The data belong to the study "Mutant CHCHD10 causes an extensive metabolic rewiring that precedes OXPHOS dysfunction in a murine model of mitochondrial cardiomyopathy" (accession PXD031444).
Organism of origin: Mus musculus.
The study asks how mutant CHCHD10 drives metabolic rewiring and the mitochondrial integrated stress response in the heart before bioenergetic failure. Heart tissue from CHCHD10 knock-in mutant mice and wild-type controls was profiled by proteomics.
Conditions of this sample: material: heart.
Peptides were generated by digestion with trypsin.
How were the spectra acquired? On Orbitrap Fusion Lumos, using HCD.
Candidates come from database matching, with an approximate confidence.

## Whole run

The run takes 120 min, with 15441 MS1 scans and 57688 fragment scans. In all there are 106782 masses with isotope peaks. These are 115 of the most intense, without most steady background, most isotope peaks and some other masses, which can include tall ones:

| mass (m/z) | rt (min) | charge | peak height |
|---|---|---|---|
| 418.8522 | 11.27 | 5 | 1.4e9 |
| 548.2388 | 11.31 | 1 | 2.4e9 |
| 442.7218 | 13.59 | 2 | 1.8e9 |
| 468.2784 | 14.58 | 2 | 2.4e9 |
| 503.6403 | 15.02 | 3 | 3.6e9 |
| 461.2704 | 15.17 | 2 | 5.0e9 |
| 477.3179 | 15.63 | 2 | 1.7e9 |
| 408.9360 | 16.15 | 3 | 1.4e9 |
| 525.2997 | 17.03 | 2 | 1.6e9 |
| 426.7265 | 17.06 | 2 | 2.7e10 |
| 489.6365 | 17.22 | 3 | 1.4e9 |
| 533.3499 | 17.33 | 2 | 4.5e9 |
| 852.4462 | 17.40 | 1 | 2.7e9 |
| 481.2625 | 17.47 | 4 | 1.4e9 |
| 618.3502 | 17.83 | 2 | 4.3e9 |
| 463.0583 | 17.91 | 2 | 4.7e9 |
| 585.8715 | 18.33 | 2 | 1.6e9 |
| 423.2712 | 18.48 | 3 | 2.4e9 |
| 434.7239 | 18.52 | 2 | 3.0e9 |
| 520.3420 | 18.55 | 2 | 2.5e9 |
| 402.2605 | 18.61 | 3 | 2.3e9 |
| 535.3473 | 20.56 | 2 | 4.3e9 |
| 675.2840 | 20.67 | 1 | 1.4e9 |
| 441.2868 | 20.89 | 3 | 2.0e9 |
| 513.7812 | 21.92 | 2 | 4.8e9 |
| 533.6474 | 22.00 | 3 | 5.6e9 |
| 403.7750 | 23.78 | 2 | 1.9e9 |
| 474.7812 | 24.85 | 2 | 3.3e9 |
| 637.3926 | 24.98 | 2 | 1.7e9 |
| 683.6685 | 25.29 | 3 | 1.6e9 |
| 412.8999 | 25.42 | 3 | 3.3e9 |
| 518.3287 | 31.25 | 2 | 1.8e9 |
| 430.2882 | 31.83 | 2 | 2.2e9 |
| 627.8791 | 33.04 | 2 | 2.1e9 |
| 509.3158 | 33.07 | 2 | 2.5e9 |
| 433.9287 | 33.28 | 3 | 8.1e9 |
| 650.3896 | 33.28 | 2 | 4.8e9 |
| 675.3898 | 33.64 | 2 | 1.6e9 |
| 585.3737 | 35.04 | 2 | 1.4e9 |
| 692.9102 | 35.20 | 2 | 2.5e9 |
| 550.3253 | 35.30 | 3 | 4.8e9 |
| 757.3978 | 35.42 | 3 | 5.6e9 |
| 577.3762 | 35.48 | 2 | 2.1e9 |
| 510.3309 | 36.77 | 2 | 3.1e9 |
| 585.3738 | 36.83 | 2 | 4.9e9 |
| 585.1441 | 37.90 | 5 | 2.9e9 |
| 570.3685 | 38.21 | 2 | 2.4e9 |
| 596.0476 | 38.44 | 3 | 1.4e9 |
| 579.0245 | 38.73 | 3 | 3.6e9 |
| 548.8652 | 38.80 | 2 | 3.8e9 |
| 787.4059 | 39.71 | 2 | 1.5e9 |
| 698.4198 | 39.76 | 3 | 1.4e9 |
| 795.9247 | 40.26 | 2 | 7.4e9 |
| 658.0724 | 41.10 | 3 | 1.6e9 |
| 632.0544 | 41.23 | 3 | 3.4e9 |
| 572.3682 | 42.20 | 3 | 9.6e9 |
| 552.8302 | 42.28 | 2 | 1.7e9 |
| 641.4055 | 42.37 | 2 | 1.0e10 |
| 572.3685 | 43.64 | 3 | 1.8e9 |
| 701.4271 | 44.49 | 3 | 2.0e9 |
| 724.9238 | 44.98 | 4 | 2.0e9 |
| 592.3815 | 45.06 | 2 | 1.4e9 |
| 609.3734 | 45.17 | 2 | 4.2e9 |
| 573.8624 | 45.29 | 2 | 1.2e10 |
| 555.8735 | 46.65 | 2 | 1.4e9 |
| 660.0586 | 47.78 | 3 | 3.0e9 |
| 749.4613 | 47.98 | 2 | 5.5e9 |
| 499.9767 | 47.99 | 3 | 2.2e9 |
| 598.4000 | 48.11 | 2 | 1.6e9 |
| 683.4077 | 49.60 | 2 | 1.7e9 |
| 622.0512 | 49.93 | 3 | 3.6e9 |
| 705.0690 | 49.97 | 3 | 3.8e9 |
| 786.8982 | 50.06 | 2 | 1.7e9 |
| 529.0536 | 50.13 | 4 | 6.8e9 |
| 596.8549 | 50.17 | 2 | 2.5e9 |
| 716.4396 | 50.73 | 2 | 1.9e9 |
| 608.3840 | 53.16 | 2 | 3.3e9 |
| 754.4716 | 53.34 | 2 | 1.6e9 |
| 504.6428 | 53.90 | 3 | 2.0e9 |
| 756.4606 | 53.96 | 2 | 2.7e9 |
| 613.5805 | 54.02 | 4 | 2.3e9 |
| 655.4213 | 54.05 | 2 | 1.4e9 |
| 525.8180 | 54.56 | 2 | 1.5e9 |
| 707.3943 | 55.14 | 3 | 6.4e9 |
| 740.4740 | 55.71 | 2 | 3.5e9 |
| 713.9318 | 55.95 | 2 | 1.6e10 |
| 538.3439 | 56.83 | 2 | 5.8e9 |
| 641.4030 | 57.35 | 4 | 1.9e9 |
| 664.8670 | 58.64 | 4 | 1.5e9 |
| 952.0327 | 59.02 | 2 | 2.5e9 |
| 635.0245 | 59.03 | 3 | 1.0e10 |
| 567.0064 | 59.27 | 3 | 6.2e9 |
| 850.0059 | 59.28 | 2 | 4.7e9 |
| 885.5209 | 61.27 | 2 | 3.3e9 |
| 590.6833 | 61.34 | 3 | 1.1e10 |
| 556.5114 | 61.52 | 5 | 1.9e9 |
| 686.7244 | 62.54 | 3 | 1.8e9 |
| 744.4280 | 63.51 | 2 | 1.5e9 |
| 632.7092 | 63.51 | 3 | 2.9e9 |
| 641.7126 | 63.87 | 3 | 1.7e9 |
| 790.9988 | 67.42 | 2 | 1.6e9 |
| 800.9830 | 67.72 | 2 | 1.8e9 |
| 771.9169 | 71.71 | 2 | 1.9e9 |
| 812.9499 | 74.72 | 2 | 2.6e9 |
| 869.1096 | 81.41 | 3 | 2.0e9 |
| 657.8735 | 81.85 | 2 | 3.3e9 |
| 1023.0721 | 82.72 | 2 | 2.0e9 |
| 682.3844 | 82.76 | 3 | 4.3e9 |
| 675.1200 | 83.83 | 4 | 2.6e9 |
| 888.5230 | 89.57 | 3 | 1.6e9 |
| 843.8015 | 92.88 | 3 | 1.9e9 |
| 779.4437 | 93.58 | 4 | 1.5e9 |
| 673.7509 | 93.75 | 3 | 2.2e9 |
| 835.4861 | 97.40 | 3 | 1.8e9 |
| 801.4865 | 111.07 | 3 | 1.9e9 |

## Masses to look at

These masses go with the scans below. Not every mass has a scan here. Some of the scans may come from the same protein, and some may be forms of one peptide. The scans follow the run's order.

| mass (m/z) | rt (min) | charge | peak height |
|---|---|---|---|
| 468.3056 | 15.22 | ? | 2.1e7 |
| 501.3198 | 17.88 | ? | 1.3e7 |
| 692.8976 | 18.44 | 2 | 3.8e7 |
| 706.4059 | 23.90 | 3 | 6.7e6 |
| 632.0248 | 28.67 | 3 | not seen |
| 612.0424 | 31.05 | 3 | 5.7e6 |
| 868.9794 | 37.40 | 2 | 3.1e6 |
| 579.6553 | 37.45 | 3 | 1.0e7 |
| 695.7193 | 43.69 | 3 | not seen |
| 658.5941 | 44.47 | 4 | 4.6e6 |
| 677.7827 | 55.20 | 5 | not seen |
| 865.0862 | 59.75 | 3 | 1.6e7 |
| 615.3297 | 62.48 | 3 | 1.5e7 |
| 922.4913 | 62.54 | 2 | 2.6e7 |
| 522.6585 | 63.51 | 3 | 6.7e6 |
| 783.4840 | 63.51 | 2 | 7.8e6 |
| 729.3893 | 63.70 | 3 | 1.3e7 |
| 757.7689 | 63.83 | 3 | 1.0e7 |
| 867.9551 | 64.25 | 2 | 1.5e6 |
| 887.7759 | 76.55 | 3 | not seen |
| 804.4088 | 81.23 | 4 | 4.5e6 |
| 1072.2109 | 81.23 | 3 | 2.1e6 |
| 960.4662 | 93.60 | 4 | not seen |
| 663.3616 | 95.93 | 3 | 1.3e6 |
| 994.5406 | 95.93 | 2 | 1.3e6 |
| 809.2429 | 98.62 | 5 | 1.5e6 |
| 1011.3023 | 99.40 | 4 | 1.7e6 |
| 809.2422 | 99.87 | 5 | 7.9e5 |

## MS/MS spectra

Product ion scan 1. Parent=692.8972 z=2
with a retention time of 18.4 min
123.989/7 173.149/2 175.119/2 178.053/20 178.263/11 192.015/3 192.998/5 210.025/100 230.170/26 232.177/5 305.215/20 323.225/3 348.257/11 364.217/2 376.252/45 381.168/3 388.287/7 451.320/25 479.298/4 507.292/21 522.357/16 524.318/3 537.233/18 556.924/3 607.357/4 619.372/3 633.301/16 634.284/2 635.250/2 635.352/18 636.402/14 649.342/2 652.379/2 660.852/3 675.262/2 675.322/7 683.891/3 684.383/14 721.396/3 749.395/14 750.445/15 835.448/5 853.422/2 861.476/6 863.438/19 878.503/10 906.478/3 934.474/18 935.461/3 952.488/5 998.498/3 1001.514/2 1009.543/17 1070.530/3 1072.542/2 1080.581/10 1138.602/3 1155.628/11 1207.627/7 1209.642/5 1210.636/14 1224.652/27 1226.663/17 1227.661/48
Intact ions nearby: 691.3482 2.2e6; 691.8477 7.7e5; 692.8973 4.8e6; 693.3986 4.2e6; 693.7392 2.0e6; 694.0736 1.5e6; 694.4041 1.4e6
Match: (+304.21)-AMQNNAK(+304.21), 99%
Source protein: Proteasomal ubiquitin receptor ADRM1 (Adrm1, Q9JKV1)
Identified fragments: 451.320: y1+, 522.357: y2+, 636.402: y3+, 750.445: y4+, 878.503: y5+, 1009.543: y6+, 376.252: b1+, 507.292: b2+, 635.352: b3+, 749.395: b4+, 863.438: b5+, 934.474: b6+, 619.372: y3-NH3+, 861.476: y5-NH3+, 348.257: a1+, 479.298: a2+, 607.357: a3+, 721.396: a4+, 835.448: a5+, 906.478: a6+, 683.891: p-H2O++, 684.383: p-NH3++, 305.215: intact tag

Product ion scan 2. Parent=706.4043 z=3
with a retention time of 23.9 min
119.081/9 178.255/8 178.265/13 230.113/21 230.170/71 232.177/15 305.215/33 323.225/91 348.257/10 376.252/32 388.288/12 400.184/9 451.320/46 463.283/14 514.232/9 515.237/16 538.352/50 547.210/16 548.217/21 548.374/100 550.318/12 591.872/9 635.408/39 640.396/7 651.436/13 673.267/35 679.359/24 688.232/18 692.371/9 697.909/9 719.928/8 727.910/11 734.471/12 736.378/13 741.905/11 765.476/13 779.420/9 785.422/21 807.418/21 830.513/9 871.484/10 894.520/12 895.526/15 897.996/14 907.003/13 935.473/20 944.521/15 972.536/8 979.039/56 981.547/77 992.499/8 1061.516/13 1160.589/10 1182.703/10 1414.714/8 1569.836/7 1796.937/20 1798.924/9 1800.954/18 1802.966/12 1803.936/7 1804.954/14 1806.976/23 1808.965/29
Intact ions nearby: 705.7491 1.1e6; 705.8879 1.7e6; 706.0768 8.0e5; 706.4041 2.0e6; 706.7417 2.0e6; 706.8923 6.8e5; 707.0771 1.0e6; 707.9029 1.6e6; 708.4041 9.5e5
Match: (+304.21)-AMQN(+0.98)NAK(+304.21)SDPK(+304.21), 40% or (+304.21)-AMQNN(+0.98)AK(+304.21)SDPK(+304.21), 40% or (+304.21)-AMQ(+0.98)NNAK(+304.21)SDPK(+304.21), 10%
Too few site-determining ions to place the modification firmly.
Source protein: Proteasomal ubiquitin receptor ADRM1 (Adrm1, Q9JKV1)
Identified fragments, taking the likeliest candidate: 451.320: y1+, 548.374: y2+, 591.872: y5++, 871.484: y10++, 376.252: b1+, 935.473: b6+, 727.910: b8++, 1569.836: b9+, 785.422: b9++, 348.257: a1+

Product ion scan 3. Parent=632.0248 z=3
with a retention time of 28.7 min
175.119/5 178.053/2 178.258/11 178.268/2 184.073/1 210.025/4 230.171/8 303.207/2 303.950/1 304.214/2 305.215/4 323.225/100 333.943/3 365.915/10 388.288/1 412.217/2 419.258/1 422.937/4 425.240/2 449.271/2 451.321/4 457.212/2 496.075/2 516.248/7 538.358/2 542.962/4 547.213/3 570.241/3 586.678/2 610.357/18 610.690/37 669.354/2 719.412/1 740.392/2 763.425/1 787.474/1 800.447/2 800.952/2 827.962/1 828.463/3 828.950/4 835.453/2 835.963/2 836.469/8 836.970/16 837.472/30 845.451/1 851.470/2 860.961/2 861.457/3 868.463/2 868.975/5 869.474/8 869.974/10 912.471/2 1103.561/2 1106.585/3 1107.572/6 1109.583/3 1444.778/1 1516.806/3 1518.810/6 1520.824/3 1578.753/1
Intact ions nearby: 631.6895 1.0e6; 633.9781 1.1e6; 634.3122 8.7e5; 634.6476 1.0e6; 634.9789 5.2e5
Match: (+304.21)-SGYGATALNM(+15.99)K(+304.21)R as its M+1 isotope, 65%
Source protein: NAD(P)H oxidoreductase RTN4IP1, mitochondrial (Rtn4ip1, Q924D0), if the peptide is right
Identified fragments: 175.119: y1+, 304.214: y2++, 1444.778: y10+, 449.271: b2+, 669.354: b4+, 740.392: b5+, 912.471: b7+, 851.470: y4-NH3+, 610.357: p-CH4SO+++, 305.215: intact tag, 610.690: p-CH4SO+++ iso1

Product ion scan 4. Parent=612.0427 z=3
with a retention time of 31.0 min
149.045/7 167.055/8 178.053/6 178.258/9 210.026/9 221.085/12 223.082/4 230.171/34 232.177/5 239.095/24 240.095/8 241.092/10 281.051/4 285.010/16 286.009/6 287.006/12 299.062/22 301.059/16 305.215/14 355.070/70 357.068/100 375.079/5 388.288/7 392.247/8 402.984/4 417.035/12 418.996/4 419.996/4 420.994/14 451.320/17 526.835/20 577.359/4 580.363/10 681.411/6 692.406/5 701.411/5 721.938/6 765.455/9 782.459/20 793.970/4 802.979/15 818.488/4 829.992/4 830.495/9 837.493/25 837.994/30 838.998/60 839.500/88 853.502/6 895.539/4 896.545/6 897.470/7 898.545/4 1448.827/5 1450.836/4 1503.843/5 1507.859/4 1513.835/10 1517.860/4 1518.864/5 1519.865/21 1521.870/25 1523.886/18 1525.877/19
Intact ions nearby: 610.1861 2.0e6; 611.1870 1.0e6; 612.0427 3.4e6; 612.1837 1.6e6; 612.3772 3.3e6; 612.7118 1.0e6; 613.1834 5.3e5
Match: (+304.21)-SLK(+304.21)DTTEK(+304.21), 90%
Source protein: Prothrombin (F2, P19221)
Identified fragments: 451.320: y1+, 580.363: y2+, 681.411: y3+, 782.459: y4+, 721.938: y7++, 392.247: b1+, 526.835: b4++, 577.359: b5++, 692.406: b7++, 305.215: intact tag

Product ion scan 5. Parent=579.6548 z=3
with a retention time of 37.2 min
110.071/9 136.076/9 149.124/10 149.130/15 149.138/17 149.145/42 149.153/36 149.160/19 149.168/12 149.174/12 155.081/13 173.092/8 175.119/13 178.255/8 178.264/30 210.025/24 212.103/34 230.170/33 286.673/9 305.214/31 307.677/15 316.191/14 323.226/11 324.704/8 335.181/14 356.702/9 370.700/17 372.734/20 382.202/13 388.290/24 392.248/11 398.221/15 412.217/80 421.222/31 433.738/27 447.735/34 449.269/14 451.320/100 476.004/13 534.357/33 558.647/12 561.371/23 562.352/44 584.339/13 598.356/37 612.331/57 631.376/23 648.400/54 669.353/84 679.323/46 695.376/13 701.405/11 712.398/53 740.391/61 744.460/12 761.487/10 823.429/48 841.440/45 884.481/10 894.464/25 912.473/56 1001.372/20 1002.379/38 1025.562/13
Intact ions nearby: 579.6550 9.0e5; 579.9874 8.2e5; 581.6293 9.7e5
Match: (+304.21)-SGYGATALNM(+15.99)K(+304.21), 99%
Source protein: NAD(P)H oxidoreductase RTN4IP1, mitochondrial (Rtn4ip1, Q924D0)
Identified fragments: 451.320: y1+, 598.356: y2+, 712.398: y3+, 356.702: y3++, 392.248: b1+, 449.269: b2+, 612.331: b3+, 669.353: b4+, 740.391: b5+, 841.440: b6+, 912.473: b7+, 1025.562: b8+, 534.357: y2-CH4SO+, 648.400: y3-CH4SO+, 695.376: y3-NH3+, 324.704: y3-CH4SO++, 761.487: y4-CH4SO+, 823.429: b6-H2O+, 894.464: b7-H2O+, 584.339: a3+, 884.481: a7+, 136.076: Y immonium, 305.214: intact tag

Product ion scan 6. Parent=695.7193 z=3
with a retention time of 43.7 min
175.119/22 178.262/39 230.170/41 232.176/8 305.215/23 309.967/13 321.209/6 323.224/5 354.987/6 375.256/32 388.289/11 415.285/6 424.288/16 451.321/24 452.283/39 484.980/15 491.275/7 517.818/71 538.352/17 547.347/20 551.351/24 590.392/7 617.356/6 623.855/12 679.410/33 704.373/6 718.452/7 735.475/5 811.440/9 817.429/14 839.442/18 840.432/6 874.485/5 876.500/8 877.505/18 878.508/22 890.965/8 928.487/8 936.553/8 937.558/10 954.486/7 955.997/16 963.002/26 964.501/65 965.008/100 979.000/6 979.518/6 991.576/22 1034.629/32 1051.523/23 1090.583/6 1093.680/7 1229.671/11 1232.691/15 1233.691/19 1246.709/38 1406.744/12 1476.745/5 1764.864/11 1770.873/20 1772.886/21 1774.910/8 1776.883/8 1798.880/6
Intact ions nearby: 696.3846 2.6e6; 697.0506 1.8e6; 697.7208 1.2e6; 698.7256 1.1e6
Match: (+304.21)-FVQC(+57.02)PDGELQK(+304.21)R, 99%
Source protein: RuvB-like 2 (Ruvbl2, Q9WTM5)
Identified fragments: 175.119: y1+, 735.475: y3+, 1034.629: y6+, 517.818: y6++, 1246.709: y8+, 623.855: y8++, 1406.744: y9+, 817.429: y11++, 452.283: b1+, 551.351: b2+, 679.410: b3+, 839.442: b4+, 1051.523: b6+, 590.392: y2-NH3+, 718.452: y3-NH3+, 1229.671: y8-NH3+, 424.288: a1+, 305.215: intact tag

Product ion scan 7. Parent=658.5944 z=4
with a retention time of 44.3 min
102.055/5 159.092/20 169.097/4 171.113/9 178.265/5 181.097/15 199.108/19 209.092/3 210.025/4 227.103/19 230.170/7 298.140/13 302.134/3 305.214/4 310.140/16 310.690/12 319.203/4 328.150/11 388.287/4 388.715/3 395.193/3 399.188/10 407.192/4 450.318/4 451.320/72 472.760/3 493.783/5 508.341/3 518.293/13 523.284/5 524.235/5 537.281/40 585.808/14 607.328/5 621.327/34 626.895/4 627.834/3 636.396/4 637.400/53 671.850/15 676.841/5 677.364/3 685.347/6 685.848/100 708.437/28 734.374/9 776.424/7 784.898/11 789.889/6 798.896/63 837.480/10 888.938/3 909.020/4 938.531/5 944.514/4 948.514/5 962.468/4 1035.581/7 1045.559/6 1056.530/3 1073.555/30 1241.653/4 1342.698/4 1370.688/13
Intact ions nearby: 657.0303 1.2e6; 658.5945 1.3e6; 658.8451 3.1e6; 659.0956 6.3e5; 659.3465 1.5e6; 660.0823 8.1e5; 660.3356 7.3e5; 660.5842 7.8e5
Match: (+304.21)-RGEEPAEPAEPEPTEAWK(+304.21), 99%
Source protein: Protein 4.1 (Epb41, P48193)
Identified fragments: 451.320: y1+, 637.400: y2+, 319.203: y2++, 708.437: y3+, 837.480: y4+, 938.531: y5+, 1035.581: y6+, 518.293: y6++, 776.424: b4+, 388.715: b4++, 944.514: b6+, 472.760: b6++, 1073.555: b7+, 537.281: b7++, 585.808: b8++, 1241.653: b9+, 621.327: b9++, 1370.688: b10+, 685.848: b10++, 734.374: b11++, 798.896: b12++, 962.468: b15++, 310.690: y2-NH3++, 1056.530: b7-NH3+, 676.841: b10-H2O++, 789.889: b12-H2O++, 888.938: b14-H2O++, 1045.559: a7+, 1342.698: a10+, 169.097: int. PA, 171.113: int. PT-CO, 181.097: int. PT-H2O, 199.108: int. PT, 209.092: int. EP-H2O, 227.103: int. EP, 298.140: int. EPA, 302.134: int. TEA, 310.140: int. EPT-H2O, 328.150: int. EPT, 395.193: int. PAEP, 399.188: int. PTEA, 524.235: int. PAEPE, 102.055: E immonium, 159.092: W immonium, 305.214: intact tag

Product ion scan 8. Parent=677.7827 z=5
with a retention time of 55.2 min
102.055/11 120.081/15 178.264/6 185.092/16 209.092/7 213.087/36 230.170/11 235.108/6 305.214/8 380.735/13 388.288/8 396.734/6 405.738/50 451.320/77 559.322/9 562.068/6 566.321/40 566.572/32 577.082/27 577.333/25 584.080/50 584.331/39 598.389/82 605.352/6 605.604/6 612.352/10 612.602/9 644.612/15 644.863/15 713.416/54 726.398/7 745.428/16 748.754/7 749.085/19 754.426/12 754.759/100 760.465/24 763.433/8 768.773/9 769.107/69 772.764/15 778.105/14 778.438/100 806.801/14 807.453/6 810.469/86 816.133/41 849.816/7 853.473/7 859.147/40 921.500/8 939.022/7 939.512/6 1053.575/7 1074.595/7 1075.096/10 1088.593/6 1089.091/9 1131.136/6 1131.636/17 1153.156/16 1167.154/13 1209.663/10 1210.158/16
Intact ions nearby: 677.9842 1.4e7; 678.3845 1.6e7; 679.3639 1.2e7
Match: (+304.21)-RIADENGK(+304.21)PRPAFSNALEPDFK(+304.21), 90%
Source protein: Dystroglycan 1 (Dag1, Q62165)
Identified fragments: 451.320: y1+, 598.389: y2+, 713.416: y3+, 810.469: y4+, 405.738: y4++, 939.512: y5+, 760.465: b4+, 380.735: b4++, 1131.636: b15++, 754.759: b15+++, 1167.154: b16++, 778.438: b16+++, 816.133: b17+++, 859.147: b18+++, 396.734: y4-H2O++, 921.500: y5-H2O+, 185.092: int. PD-CO, 213.087: int. PD, 235.108: int. FS, 102.055: E immonium, 120.081: F immonium, 305.214: intact tag

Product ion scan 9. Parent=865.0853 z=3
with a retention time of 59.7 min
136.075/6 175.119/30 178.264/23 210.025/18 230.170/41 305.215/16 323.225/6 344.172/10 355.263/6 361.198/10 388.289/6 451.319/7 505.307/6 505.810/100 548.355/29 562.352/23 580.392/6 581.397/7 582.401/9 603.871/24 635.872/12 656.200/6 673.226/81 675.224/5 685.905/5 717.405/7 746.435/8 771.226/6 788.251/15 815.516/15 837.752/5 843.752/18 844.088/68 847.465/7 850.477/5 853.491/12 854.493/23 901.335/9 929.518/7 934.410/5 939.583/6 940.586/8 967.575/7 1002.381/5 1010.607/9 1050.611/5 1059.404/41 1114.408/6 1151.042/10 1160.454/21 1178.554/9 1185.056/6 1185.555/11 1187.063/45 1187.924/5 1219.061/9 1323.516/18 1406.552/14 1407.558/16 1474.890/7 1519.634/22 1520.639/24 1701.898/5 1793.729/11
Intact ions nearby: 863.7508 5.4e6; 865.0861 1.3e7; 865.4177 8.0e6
Match: no reliable match

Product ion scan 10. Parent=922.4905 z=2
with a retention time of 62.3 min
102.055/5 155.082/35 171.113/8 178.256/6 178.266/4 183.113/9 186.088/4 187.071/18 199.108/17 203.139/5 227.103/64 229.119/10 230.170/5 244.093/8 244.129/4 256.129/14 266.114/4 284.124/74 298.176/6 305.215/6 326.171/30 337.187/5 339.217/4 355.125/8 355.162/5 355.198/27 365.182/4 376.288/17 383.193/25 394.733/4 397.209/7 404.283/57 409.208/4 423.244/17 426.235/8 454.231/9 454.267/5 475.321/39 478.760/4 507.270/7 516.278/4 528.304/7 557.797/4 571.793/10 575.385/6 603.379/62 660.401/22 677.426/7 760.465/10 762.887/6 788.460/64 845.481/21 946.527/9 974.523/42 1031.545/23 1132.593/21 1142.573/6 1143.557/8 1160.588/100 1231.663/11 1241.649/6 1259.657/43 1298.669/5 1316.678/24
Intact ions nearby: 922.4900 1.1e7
Match: (+304.21)-VAQGQGEGEVGPEVAL, 99%
Source protein: NADH dehydrogenase [ubiquinone] 1 beta subcomplex subunit 7 (Ndufb7, Q9CR61)
Identified fragments: 203.139: y2+, 528.304: y5+, 404.283: b1+, 475.321: b2+, 603.379: b3+, 660.401: b4+, 788.460: b5+, 845.481: b6+, 974.523: b7+, 1031.545: b8+, 1160.588: b9+, 1259.657: b10+, 1316.678: b11+, 1142.573: b9-H2O+, 1143.557: b9-NH3+, 1241.649: b10-H2O+, 1298.669: b11-H2O+, 376.288: a1+, 575.385: a3+, 760.465: a5+, 946.527: a7+, 1132.593: a9+, 1231.663: a10+, 155.082: int. GP, 171.113: int. VA, 186.088: int. QG, 187.071: int. GE, 199.108: int. PE-CO, 227.103: int. PE, 229.119: int. EV, 244.093: int. GEG, 266.114: int. GPE-H2O, 284.124: int. GPE, 326.171: int. PEV, 383.193: int. EVGP, 397.209: int. PEVA, 102.055: E immonium, 305.215: intact tag

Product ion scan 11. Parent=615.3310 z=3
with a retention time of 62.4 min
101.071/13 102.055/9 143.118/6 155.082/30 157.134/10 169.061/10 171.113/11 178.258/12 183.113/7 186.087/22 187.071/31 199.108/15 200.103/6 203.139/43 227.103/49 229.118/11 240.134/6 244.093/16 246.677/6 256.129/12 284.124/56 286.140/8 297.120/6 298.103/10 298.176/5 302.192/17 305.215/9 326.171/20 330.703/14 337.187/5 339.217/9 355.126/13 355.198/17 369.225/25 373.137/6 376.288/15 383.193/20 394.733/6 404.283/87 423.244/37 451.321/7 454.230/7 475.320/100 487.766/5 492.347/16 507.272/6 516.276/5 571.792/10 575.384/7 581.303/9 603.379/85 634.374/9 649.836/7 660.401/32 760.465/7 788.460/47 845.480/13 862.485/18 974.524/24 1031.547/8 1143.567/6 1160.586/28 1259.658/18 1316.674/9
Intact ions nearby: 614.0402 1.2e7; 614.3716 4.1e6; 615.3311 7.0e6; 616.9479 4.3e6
The same neutral mass as scan 10, in a different charge state and at about the same time. Shared peaks include scan 10's b5+, b6+, b7+, b8+, b9+, b10+, b11+ and y2+.
Match: (+304.21)-VAQGQGEGEVGPEVAL, 99%
Source protein: NADH dehydrogenase [ubiquinone] 1 beta subcomplex subunit 7 (Ndufb7, Q9CR61)
Identified fragments: 203.139: y2+, 404.283: b1+, 475.320: b2+, 603.379: b3+, 660.401: b4+, 788.460: b5+, 845.480: b6+, 974.524: b7+, 1031.547: b8+, 1160.586: b9+, 1259.658: b10+, 1316.674: b11+, 1143.567: b9-NH3+, 376.288: a1+, 575.384: a3+, 760.465: a5+, 143.118: int. VA-CO, 155.082: int. GP, 169.061: int. GE-H2O, 171.113: int. VA, 186.087: int. QG, 187.071: int. GE, 199.108: int. PE-CO, 200.103: int. AQ, 227.103: int. PE, 229.118: int. EV, 244.093: int. GEG, 284.124: int. GPE, 286.140: int. GEV, 326.171: int. PEV, 373.137: int. GEGE, 383.193: int. EVGP, 101.071: Q immonium, 102.055: E immonium, 305.215: intact tag

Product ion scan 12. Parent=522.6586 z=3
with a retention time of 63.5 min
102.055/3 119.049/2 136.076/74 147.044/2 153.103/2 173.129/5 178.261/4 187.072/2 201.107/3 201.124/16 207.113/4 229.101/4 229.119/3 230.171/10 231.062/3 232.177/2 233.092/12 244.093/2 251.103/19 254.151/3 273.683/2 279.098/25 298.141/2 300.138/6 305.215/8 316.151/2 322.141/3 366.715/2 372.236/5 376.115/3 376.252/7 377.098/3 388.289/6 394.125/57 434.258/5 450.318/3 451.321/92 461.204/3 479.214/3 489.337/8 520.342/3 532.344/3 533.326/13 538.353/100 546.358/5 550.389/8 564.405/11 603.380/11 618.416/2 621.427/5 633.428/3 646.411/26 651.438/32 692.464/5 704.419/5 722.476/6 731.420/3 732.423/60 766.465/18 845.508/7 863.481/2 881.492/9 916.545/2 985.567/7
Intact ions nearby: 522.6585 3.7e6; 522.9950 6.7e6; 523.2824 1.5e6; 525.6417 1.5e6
Match: (+304.21)-EVIPMAAVK(+304.21), 99%
Source protein: Bcl-2-like protein 1 (Bcl2l1, Q64373)
Identified fragments: 451.321: y1+, 550.389: y2+, 621.427: y3+, 692.464: y4+, 434.258: b1+, 533.326: b2+, 646.411: b3+, 618.416: a3+, 300.138: int. PMA, 102.055: E immonium, 305.215: intact tag
Looks chimeric with: (+304.21)-AIGGELASIK(+304.21), charge 3, m/z 523.00; its peaks: 489.337: b2+, 546.358: b3+, 564.405: y2+, 603.380: b4+, 651.438: y3+, 722.476: y4+, 732.423: b5+, 845.508: b6+, 916.545: b7+

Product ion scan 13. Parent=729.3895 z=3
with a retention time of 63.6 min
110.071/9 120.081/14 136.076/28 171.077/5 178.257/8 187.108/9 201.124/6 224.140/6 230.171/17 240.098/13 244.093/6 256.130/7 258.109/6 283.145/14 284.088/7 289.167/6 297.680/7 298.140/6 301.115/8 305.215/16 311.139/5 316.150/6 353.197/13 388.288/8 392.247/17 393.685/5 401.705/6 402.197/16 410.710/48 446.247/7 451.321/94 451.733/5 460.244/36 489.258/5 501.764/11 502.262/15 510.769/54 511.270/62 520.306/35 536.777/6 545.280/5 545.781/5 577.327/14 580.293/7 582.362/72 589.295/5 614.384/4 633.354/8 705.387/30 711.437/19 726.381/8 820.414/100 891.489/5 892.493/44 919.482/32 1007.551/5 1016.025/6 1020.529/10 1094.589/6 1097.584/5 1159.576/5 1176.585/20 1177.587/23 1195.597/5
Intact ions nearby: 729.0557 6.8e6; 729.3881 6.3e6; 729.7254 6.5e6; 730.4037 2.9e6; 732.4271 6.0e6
Match: no reliable match

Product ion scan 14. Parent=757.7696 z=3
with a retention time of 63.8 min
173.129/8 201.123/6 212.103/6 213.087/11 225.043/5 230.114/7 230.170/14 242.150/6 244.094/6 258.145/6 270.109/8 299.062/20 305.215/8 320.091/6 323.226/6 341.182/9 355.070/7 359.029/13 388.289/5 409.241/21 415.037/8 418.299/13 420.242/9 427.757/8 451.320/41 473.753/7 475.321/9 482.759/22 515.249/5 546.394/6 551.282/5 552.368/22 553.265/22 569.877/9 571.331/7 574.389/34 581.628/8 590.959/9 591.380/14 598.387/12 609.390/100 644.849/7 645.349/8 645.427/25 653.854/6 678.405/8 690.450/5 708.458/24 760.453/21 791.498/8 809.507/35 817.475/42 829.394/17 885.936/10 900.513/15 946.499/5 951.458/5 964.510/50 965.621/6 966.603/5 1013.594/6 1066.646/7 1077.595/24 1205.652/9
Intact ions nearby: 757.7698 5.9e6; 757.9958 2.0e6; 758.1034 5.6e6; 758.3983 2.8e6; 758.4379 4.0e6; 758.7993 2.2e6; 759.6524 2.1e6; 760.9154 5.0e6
Match: (+304.21)-LGVADGM(+15.99)LQTGVTVGTK(+304.21), 99%
Source protein: NAD(P)H oxidoreductase RTN4IP1, mitochondrial (Rtn4ip1, Q924D0)
Identified fragments: 451.320: y1+, 552.368: y2+, 609.390: y3+, 708.458: y4+, 809.507: y5+, 1066.646: y8+, 418.299: b1+, 475.321: b2+, 574.389: b3+, 645.427: b4+, 760.453: b5+, 817.475: b6+, 964.510: b7+, 1077.595: b8+, 1205.652: b9+, 591.380: y3-H2O+, 690.450: y4-H2O+, 791.498: y5-H2O+, 900.513: b7-CH4SO+, 946.499: b7-H2O+, 1013.594: b8-CH4SO+, 546.394: a3+, 173.129: int. VT-CO, 201.123: int. VT, 212.103: int. QT-H2O, 230.114: int. QT, 242.150: int. LQ, 244.094: int. ADG, 258.145: int. TGV, 320.091: int. DGM(+15.99), 305.215: intact tag

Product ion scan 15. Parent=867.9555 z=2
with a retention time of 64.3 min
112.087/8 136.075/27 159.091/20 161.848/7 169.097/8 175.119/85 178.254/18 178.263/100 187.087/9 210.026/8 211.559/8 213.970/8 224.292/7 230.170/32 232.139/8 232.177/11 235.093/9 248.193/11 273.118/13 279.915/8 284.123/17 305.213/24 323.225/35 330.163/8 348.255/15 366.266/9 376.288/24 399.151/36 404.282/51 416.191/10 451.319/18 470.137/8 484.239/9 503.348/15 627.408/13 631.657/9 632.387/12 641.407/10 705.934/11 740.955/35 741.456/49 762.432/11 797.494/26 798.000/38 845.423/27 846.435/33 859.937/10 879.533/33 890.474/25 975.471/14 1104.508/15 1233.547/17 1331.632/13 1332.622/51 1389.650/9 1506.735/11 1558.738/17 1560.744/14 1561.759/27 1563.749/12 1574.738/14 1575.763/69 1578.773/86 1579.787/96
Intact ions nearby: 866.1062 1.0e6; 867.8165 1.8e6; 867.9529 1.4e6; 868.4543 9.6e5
Match: (+304.21)-VVEEEWQQIDR, 55%
Source protein: Lamina-associated polypeptide 2, isoforms alpha/zeta (Tmpo, Q61033), if the peptide is right
Identified fragments: 175.119: y1+, 845.423: y6+, 1331.632: y10+, 404.282: b1+, 503.348: b2+, 632.387: b3+, 890.474: b5+, 273.118: y2-NH3+, 376.288: a1+, 112.087: R-NH3 immonium, 159.091: W immonium, 305.213: intact tag

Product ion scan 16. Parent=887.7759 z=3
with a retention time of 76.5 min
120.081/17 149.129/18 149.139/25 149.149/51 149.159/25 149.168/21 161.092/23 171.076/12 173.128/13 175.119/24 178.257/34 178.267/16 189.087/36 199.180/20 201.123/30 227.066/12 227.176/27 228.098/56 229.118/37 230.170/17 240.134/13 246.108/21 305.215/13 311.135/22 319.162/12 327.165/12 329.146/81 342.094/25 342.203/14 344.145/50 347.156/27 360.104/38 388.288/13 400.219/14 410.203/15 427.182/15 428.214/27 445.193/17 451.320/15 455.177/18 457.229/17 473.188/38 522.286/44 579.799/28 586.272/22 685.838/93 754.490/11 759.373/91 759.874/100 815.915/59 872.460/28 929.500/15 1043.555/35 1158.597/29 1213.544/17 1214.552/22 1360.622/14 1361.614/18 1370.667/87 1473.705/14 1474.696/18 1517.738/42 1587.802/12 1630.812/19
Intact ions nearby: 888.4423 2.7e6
Match: TSGTVEDDLIIFPDDC(+57.02)EFK(+304.21)R, 99%
Source protein: Proteasomal ubiquitin receptor ADRM1 (Adrm1, Q9JKV1)
Identified fragments: 175.119: y1+, 754.490: y3+, 1043.555: y5+, 522.286: y5++, 1158.597: y6+, 579.799: y6++, 1370.667: y8+, 685.838: y8++, 1517.738: y9+, 759.373: y9++, 1630.812: y10+, 815.915: y10++, 872.460: y11++, 189.087: b2+, 246.108: b3+, 347.156: b4+, 171.076: b2-H2O+, 228.098: b3-H2O+, 329.146: b4-H2O+, 428.214: b5-H2O+, 161.092: a2+, 319.162: a4+, 173.128: int. TV-CO, 199.180: int. LI-CO, 201.123: int. TV, 227.176: int. LI, 229.118: int. VE, 342.094: int. EDD-H2O, 342.203: int. DLI, 344.145: int. VED, 360.104: int. EDD, 445.193: int. TVED, 457.229: int. DDLI, 473.188: int. EDDL, 120.081: F immonium, 305.215: intact tag, 759.874: y9++ iso1

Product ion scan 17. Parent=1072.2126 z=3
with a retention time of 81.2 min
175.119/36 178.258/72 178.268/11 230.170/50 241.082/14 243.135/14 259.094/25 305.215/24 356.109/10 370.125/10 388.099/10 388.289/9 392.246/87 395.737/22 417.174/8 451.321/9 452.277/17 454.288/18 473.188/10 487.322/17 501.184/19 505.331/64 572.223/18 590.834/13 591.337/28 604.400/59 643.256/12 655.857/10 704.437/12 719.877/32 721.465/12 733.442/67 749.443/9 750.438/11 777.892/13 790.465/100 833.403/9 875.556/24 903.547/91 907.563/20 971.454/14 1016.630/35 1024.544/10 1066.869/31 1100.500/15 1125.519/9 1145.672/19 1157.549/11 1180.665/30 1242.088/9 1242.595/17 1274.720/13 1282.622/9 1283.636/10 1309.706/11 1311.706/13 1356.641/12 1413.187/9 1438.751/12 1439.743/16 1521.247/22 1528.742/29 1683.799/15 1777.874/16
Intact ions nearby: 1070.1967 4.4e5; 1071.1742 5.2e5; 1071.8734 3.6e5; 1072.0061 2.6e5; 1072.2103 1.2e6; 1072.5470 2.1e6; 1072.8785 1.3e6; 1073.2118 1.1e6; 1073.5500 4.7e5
Match: (+304.21)-SIVEGIIEEEEEDEEGSESVNK(+304.21)R, 99%
Source protein: Protein phosphatase methylesterase 1 (Ppme1, Q8BVQ5)
Identified fragments: 175.119: y1+, 721.465: y3+, 907.563: y5+, 454.288: y5++, 1180.665: y8+, 590.834: y8++, 1309.706: y9+, 1438.751: y10+, 719.877: y10++, 392.246: b1+, 505.331: b2+, 604.400: b3+, 733.442: b4+, 790.465: b5+, 903.547: b6+, 1016.630: b7+, 1145.672: b8+, 1274.720: b9+, 704.437: y3-NH3+, 833.403: y12-NH3++, 487.322: b2-H2O+, 875.556: a6+, 241.082: int. EE-H2O, 243.135: int. IE, 259.094: int. EE, 305.215: intact tag, 1439.743: y10+ iso1

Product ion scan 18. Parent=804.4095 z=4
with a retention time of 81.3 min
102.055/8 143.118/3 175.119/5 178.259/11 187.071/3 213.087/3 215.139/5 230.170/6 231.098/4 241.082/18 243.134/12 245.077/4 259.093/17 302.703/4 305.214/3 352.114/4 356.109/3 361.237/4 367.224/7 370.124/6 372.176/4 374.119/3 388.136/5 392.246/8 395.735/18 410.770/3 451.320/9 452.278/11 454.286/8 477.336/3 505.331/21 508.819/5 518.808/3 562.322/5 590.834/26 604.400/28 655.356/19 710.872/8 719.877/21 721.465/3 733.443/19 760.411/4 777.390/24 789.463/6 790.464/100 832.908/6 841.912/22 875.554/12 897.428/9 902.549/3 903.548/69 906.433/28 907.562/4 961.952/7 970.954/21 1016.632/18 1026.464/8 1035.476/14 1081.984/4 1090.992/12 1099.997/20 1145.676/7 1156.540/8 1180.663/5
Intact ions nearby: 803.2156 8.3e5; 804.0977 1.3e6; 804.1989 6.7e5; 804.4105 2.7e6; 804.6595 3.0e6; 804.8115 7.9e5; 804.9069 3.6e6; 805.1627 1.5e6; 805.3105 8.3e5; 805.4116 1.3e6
The same neutral mass as scan 17, in a different charge state and at about the same time. Shared peaks include scan 17's b8+, y1+, y3+, y5+, y5++, y8+, y8++ and y10++.
Match: (+304.21)-SIVEGIIEEEEEDEEGSESVNK(+304.21)R, 99%
Source protein: Protein phosphatase methylesterase 1 (Ppme1, Q8BVQ5)
Identified fragments: 175.119: y1+, 721.465: y3+, 361.237: y3++, 410.770: y4++, 907.562: y5+, 454.286: y5++, 518.808: y6++, 562.322: y7++, 1180.663: y8+, 590.834: y8++, 655.356: y9++, 719.877: y10++, 777.390: y11++, 841.912: y12++, 906.433: y13++, 970.954: y14++, 1035.476: y15++, 1099.997: y16++, 1156.540: y17++, 392.246: b1+, 505.331: b2+, 604.400: b3+, 733.443: b4+, 790.464: b5+, 903.548: b6+, 1016.632: b7+, 1145.676: b8+, 710.872: y10-H2O++, 832.908: y12-H2O++, 897.428: y13-H2O++, 961.952: y14-H2O++, 1026.464: y15-H2O++, 1090.992: y16-H2O++, 477.336: a2+, 875.554: a6+, 187.071: int. EG, 215.139: int. IE-CO, 231.098: int. EE-CO, 241.082: int. EE-H2O, 243.134: int. IE, 245.077: int. ED, 259.093: int. EE, 356.109: int. EED-H2O, 370.124: int. EEE-H2O, 372.176: int. IEE, 374.119: int. EED, 388.136: int. EEE, 102.055: E immonium, 305.214: intact tag

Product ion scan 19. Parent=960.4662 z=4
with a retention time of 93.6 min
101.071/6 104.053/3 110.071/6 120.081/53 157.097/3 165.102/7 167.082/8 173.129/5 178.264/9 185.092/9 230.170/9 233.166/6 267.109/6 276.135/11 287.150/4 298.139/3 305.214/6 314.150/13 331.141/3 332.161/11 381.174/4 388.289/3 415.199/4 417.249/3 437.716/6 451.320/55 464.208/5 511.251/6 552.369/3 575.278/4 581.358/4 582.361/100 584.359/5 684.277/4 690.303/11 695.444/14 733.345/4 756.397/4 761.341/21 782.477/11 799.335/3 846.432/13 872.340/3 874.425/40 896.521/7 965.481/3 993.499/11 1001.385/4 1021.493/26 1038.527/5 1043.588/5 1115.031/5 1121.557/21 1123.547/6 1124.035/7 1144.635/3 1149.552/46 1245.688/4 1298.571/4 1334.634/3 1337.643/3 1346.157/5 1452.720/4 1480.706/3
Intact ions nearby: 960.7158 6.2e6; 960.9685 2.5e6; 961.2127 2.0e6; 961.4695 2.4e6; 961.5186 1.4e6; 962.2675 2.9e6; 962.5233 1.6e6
Match: FRC(+57.02)PEALFQPSFLGMESC(+57.02)GIHETTFNSIMK(+304.21), 99%
Source protein: Actin, cytoplasmic 2 (Actg1, P63260) (or a close relative)
Identified fragments: 451.320: y1+, 582.361: y2+, 695.444: y3+, 782.477: y4+, 896.521: y5+, 1043.588: y6+, 1144.635: y7+, 1245.688: y8+, 756.397: y10++, 464.208: b3+, 690.303: b5+, 761.341: b6+, 381.174: b6++, 874.425: b7+, 437.716: b7++, 1021.493: b8+, 511.251: b8++, 1149.552: b9+, 575.278: b9++, 1480.706: b12+, 287.150: b2-NH3+, 733.345: a6+, 846.432: a7+, 993.499: a8+, 1121.557: a9+, 1452.720: a12+, 157.097: int. PS-CO, 167.082: int. PS-H2O, 185.092: int. PS, 267.109: int. HE, 276.135: int. FQ, 298.139: int. PEA, 314.150: int. PSF-H2O, 332.161: int. PSF, 101.071: Q immonium, 104.053: M immonium, 110.071: H immonium, 120.081: F immonium, 305.214: intact tag

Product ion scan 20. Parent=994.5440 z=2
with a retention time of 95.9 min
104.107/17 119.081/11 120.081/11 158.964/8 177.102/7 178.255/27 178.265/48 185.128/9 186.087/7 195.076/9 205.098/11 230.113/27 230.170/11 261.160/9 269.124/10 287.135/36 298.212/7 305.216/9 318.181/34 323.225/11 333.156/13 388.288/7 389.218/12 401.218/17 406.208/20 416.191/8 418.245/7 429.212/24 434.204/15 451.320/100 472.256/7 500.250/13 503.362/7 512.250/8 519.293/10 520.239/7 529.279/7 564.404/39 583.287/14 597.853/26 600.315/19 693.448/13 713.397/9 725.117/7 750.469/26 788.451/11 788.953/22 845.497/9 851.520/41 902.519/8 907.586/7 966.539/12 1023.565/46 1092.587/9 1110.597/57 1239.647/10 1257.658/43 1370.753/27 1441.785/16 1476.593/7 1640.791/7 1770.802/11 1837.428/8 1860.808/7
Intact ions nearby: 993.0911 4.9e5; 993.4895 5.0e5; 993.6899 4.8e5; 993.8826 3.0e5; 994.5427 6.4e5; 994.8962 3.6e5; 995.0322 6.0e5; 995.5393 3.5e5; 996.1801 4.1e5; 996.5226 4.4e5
Match: TQGFLALFSGDTGEIK(+304.21), 90%
Source protein: RuvB-like 2 (Ruvbl2, Q9WTM5)
Identified fragments: 451.320: y1+, 564.404: y2+, 693.448: y3+, 750.469: y4+, 851.520: y5+, 966.539: y6+, 1023.565: y7+, 1110.597: y8+, 1257.658: y9+, 1370.753: y10+, 1441.785: y11+, 230.113: b2+, 287.135: b3+, 434.204: b4+, 1092.587: y8-H2O+, 1239.647: y9-H2O+, 269.124: b3-H2O+, 416.191: b4-H2O+, 529.279: b5-H2O+, 600.315: b6-H2O+, 713.397: b7-H2O+, 406.208: a4+, 177.102: int. GF-CO, 185.128: int. LA, 186.087: int. QG, 205.098: int. GF, 261.160: int. FL, 298.212: int. LAL, 318.181: int. GFL, 333.156: int. QGF, 389.218: int. GFLA, 120.081: F immonium, 305.216: intact tag

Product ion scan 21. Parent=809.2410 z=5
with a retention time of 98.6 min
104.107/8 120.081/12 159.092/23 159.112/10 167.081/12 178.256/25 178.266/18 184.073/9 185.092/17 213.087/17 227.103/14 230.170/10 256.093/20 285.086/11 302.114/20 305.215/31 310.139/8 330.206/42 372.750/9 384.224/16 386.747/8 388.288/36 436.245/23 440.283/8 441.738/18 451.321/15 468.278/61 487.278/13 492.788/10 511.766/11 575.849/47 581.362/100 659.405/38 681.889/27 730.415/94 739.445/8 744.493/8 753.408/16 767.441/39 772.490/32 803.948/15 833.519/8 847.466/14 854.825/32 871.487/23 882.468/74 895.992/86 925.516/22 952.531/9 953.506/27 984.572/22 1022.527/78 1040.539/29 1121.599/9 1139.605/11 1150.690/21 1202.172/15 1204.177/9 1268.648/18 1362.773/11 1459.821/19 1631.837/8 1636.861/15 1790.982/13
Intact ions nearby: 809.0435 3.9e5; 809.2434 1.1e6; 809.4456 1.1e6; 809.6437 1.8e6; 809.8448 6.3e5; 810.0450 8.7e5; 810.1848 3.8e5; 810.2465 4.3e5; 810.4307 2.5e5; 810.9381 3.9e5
Match: (+304.21)-YLWDASVEPDPEK(+304.21)IPSFPPDLGFPERK(+304.21), 99%
Source protein: NADH dehydrogenase [ubiquinone] 1 beta subcomplex subunit 7 (Ndufb7, Q9CR61)
Identified fragments: 451.321: y1+, 833.519: y4+, 1150.690: y7+, 575.849: y7++, 1362.773: y9+, 681.889: y9++, 1459.821: y10+, 730.415: y10++, 487.278: y10+++, 803.948: y11++, 847.466: y12++, 1790.982: y13+, 895.992: y13++, 952.531: y14++, 854.825: y17+++, 925.516: y19+++, 468.278: b1+, 581.362: b2+, 767.441: b3+, 882.468: b4+, 953.506: b5+, 1040.539: b6+, 1139.605: b7+, 1268.648: b8+, 1022.527: b6-H2O+, 1121.599: b7-H2O+, 440.283: a1+, 739.445: a3+, 167.081: int. PS-H2O, 185.092: int. PS, 213.087: int. PD, 227.103: int. EP, 302.114: int. WD, 310.139: int. PDP, 659.405: int. PEK(+304.21), 772.490: int. PEK(+304.21)I, 871.487: int. PDPEK(+304.21), 984.572: int. PDPEK(+304.21)I, 120.081: F immonium, 159.092: W immonium, 305.215: intact tag

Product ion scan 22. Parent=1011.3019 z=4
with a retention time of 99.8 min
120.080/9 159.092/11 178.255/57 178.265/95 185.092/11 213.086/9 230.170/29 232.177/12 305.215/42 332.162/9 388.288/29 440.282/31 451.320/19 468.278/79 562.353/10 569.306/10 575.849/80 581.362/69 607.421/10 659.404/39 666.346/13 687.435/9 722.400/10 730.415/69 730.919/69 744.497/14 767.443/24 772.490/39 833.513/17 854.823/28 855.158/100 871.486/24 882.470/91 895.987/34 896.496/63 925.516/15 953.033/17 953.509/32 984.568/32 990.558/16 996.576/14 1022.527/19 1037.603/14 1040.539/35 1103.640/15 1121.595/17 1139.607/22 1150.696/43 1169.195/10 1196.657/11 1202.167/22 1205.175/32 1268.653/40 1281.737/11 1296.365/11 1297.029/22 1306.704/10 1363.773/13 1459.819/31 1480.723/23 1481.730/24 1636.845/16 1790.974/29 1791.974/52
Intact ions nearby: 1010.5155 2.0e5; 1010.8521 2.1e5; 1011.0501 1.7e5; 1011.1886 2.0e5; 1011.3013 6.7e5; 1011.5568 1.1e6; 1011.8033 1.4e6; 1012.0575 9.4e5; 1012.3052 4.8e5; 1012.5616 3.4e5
The same neutral mass as scan 21, at another charge. Shared peaks include scan 21's y7+, y7++, y10+, y10++, y13+, y13++, y17+++ and y19+++.
Match: (+304.21)-YLWDASVEPDPEK(+304.21)IPSFPPDLGFPERK(+304.21), 99%
Source protein: NADH dehydrogenase [ubiquinone] 1 beta subcomplex subunit 7 (Ndufb7, Q9CR61)
Identified fragments: 451.320: y1+, 607.421: y2+, 833.513: y4+, 1037.603: y6+, 1150.696: y7+, 575.849: y7++, 1459.819: y10+, 730.415: y10++, 1790.974: y13+, 895.987: y13++, 1281.737: y17++, 854.823: y17+++, 925.516: y19+++, 468.278: b1+, 581.362: b2+, 767.443: b3+, 882.470: b4+, 953.509: b5+, 1040.539: b6+, 1139.607: b7+, 1268.653: b8+, 1480.723: b10+, 1022.527: b6-H2O+, 1121.595: b7-H2O+, 440.282: a1+, 185.092: int. PS, 213.086: int. PD, 332.162: int. PSF, 562.353: int. EK(+304.21), 659.404: int. PEK(+304.21), 772.490: int. PEK(+304.21)I, 871.486: int. PDPEK(+304.21), 984.568: int. PDPEK(+304.21)I, 120.080: F immonium, 159.092: W immonium, 305.215: intact tag, 730.919: y10++ iso1, 896.496: y13++ iso1, 1481.730: b10+ iso1, 1791.974: y13+ iso1

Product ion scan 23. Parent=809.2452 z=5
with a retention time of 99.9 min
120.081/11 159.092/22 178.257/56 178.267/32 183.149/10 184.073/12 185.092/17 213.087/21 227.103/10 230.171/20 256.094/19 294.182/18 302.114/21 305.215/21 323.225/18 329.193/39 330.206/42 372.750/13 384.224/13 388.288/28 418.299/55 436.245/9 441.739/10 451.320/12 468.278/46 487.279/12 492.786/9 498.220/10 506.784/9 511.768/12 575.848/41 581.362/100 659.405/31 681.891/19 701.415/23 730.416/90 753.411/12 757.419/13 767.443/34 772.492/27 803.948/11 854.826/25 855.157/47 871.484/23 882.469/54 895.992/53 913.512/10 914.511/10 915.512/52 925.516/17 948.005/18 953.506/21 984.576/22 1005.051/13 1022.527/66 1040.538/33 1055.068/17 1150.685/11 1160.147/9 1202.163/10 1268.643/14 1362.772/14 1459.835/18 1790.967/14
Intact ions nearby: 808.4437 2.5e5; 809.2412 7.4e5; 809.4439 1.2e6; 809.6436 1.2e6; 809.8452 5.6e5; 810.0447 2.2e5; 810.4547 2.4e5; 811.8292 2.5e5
The same neutral mass as scan 22, in a different charge state and at about the same time. Recurring here: that scan's y7+, y7++, y10+, y10++, y13+, y13++, y17+++ and y19+++.
Match: (+304.21)-YLWDASVEPDPEK(+304.21)IPSFPPDLGFPERK(+304.21), 99%
Source protein: NADH dehydrogenase [ubiquinone] 1 beta subcomplex subunit 7 (Ndufb7, Q9CR61)
Identified fragments: 451.320: y1+, 1150.685: y7+, 575.848: y7++, 1362.772: y9+, 681.891: y9++, 1459.835: y10+, 730.416: y10++, 487.279: y10+++, 803.948: y11++, 1790.967: y13+, 895.992: y13++, 854.826: y17+++, 925.516: y19+++, 468.278: b1+, 581.362: b2+, 767.443: b3+, 882.469: b4+, 953.506: b5+, 1040.538: b6+, 1268.643: b8+, 1022.527: b6-H2O+, 185.092: int. PS, 213.087: int. PD, 227.103: int. EP, 302.114: int. WD, 659.405: int. PEK(+304.21), 772.492: int. PEK(+304.21)I, 871.484: int. PDPEK(+304.21), 120.081: F immonium, 159.092: W immonium, 305.215: intact tag, 855.157: y17+++ iso1

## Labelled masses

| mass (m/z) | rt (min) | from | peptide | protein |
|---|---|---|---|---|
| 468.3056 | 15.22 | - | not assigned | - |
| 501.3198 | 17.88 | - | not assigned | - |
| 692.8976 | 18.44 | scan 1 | (+304.21)-AMQNNAK(+304.21) | Adrm1 |
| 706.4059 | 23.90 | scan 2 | (+304.21)-AMQN(+0.98)NAK(+304.21)SDPK(+304.21) (site uncertain) | Adrm1 |
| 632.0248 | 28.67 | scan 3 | (+304.21)-SGYGATALNM(+15.99)K(+304.21)R as its M+1 isotope (uncertain) | Rtn4ip1, if the peptide is right |
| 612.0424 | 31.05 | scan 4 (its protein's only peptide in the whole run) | (+304.21)-SLK(+304.21)DTTEK(+304.21) | F2 (rests on one peptide) |
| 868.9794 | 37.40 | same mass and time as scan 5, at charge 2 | (+304.21)-SGYGATALNM(+15.99)K(+304.21) | Rtn4ip1 |
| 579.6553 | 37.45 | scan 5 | (+304.21)-SGYGATALNM(+15.99)K(+304.21) | Rtn4ip1 |
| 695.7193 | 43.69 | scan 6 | (+304.21)-FVQC(+57.02)PDGELQK(+304.21)R | Ruvbl2 |
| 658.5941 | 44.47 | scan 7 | (+304.21)-RGEEPAEPAEPEPTEAWK(+304.21) | Epb41 |
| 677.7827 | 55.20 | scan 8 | (+304.21)-RIADENGK(+304.21)PRPAFSNALEPDFK(+304.21) | Dag1 |
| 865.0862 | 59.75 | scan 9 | not assigned | - |
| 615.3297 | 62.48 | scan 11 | (+304.21)-VAQGQGEGEVGPEVAL | Ndufb7 |
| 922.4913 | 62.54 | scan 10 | (+304.21)-VAQGQGEGEVGPEVAL | Ndufb7 |
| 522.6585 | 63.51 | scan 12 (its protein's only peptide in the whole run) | (+304.21)-EVIPMAAVK(+304.21) | Bcl2l1 (rests on one peptide) |
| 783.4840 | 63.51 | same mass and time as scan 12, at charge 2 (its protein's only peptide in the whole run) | (+304.21)-EVIPMAAVK(+304.21) | Bcl2l1 (rests on one peptide) |
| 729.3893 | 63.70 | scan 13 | not assigned | - |
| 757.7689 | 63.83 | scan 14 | (+304.21)-LGVADGM(+15.99)LQTGVTVGTK(+304.21) | Rtn4ip1 |
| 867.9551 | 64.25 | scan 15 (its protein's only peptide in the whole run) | (+304.21)-VVEEEWQQIDR (uncertain) | Tmpo, if the peptide is right (rests on one peptide) |
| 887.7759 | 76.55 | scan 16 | TSGTVEDDLIIFPDDC(+57.02)EFK(+304.21)R | Adrm1 |
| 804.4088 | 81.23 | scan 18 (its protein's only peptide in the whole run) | (+304.21)-SIVEGIIEEEEEDEEGSESVNK(+304.21)R | Ppme1 (rests on one peptide) |
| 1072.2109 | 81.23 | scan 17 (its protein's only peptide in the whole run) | (+304.21)-SIVEGIIEEEEEDEEGSESVNK(+304.21)R | Ppme1 (rests on one peptide) |
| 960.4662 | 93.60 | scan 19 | FRC(+57.02)PEALFQPSFLGMESC(+57.02)GIHETTFNSIMK(+304.21) | Actg1 (or a close relative) |
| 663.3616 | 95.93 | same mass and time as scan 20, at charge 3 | TQGFLALFSGDTGEIK(+304.21) | Ruvbl2 |
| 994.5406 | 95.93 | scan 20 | TQGFLALFSGDTGEIK(+304.21) | Ruvbl2 |
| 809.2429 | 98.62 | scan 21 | (+304.21)-YLWDASVEPDPEK(+304.21)IPSFPPDLGFPERK(+304.21) | Ndufb7 |
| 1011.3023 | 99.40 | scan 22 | (+304.21)-YLWDASVEPDPEK(+304.21)IPSFPPDLGFPERK(+304.21) | Ndufb7 |
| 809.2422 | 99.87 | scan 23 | (+304.21)-YLWDASVEPDPEK(+304.21)IPSFPPDLGFPERK(+304.21) | Ndufb7 |

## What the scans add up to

- Scans 1, 2 and 16: 3 peptides of Proteasomal ubiquitin receptor ADRM1 (Adrm1, Q9JKV1). These scans cover residues 65-84 and 380-390 of its 407 residues.
- Scans 5 and 14: 2 peptides of NAD(P)H oxidoreductase RTN4IP1, mitochondrial (Rtn4ip1, Q924D0). These scans cover residues 92-102 and 311-327 of its 396 residues. Scan 3 may belong here too.
- Scans 6 and 20: 2 peptides of RuvB-like 2 (Ruvbl2, Q9WTM5). These scans cover residues 224-235 and 254-269 of its 463 residues.
- Scans 10, 11, 21, 22 and 23: 2 peptides of NADH dehydrogenase [ubiquinone] 1 beta subcomplex subunit 7 (Ndufb7, Q9CR61). These scans cover residues 9-35 and 122-137 of its 137 residues.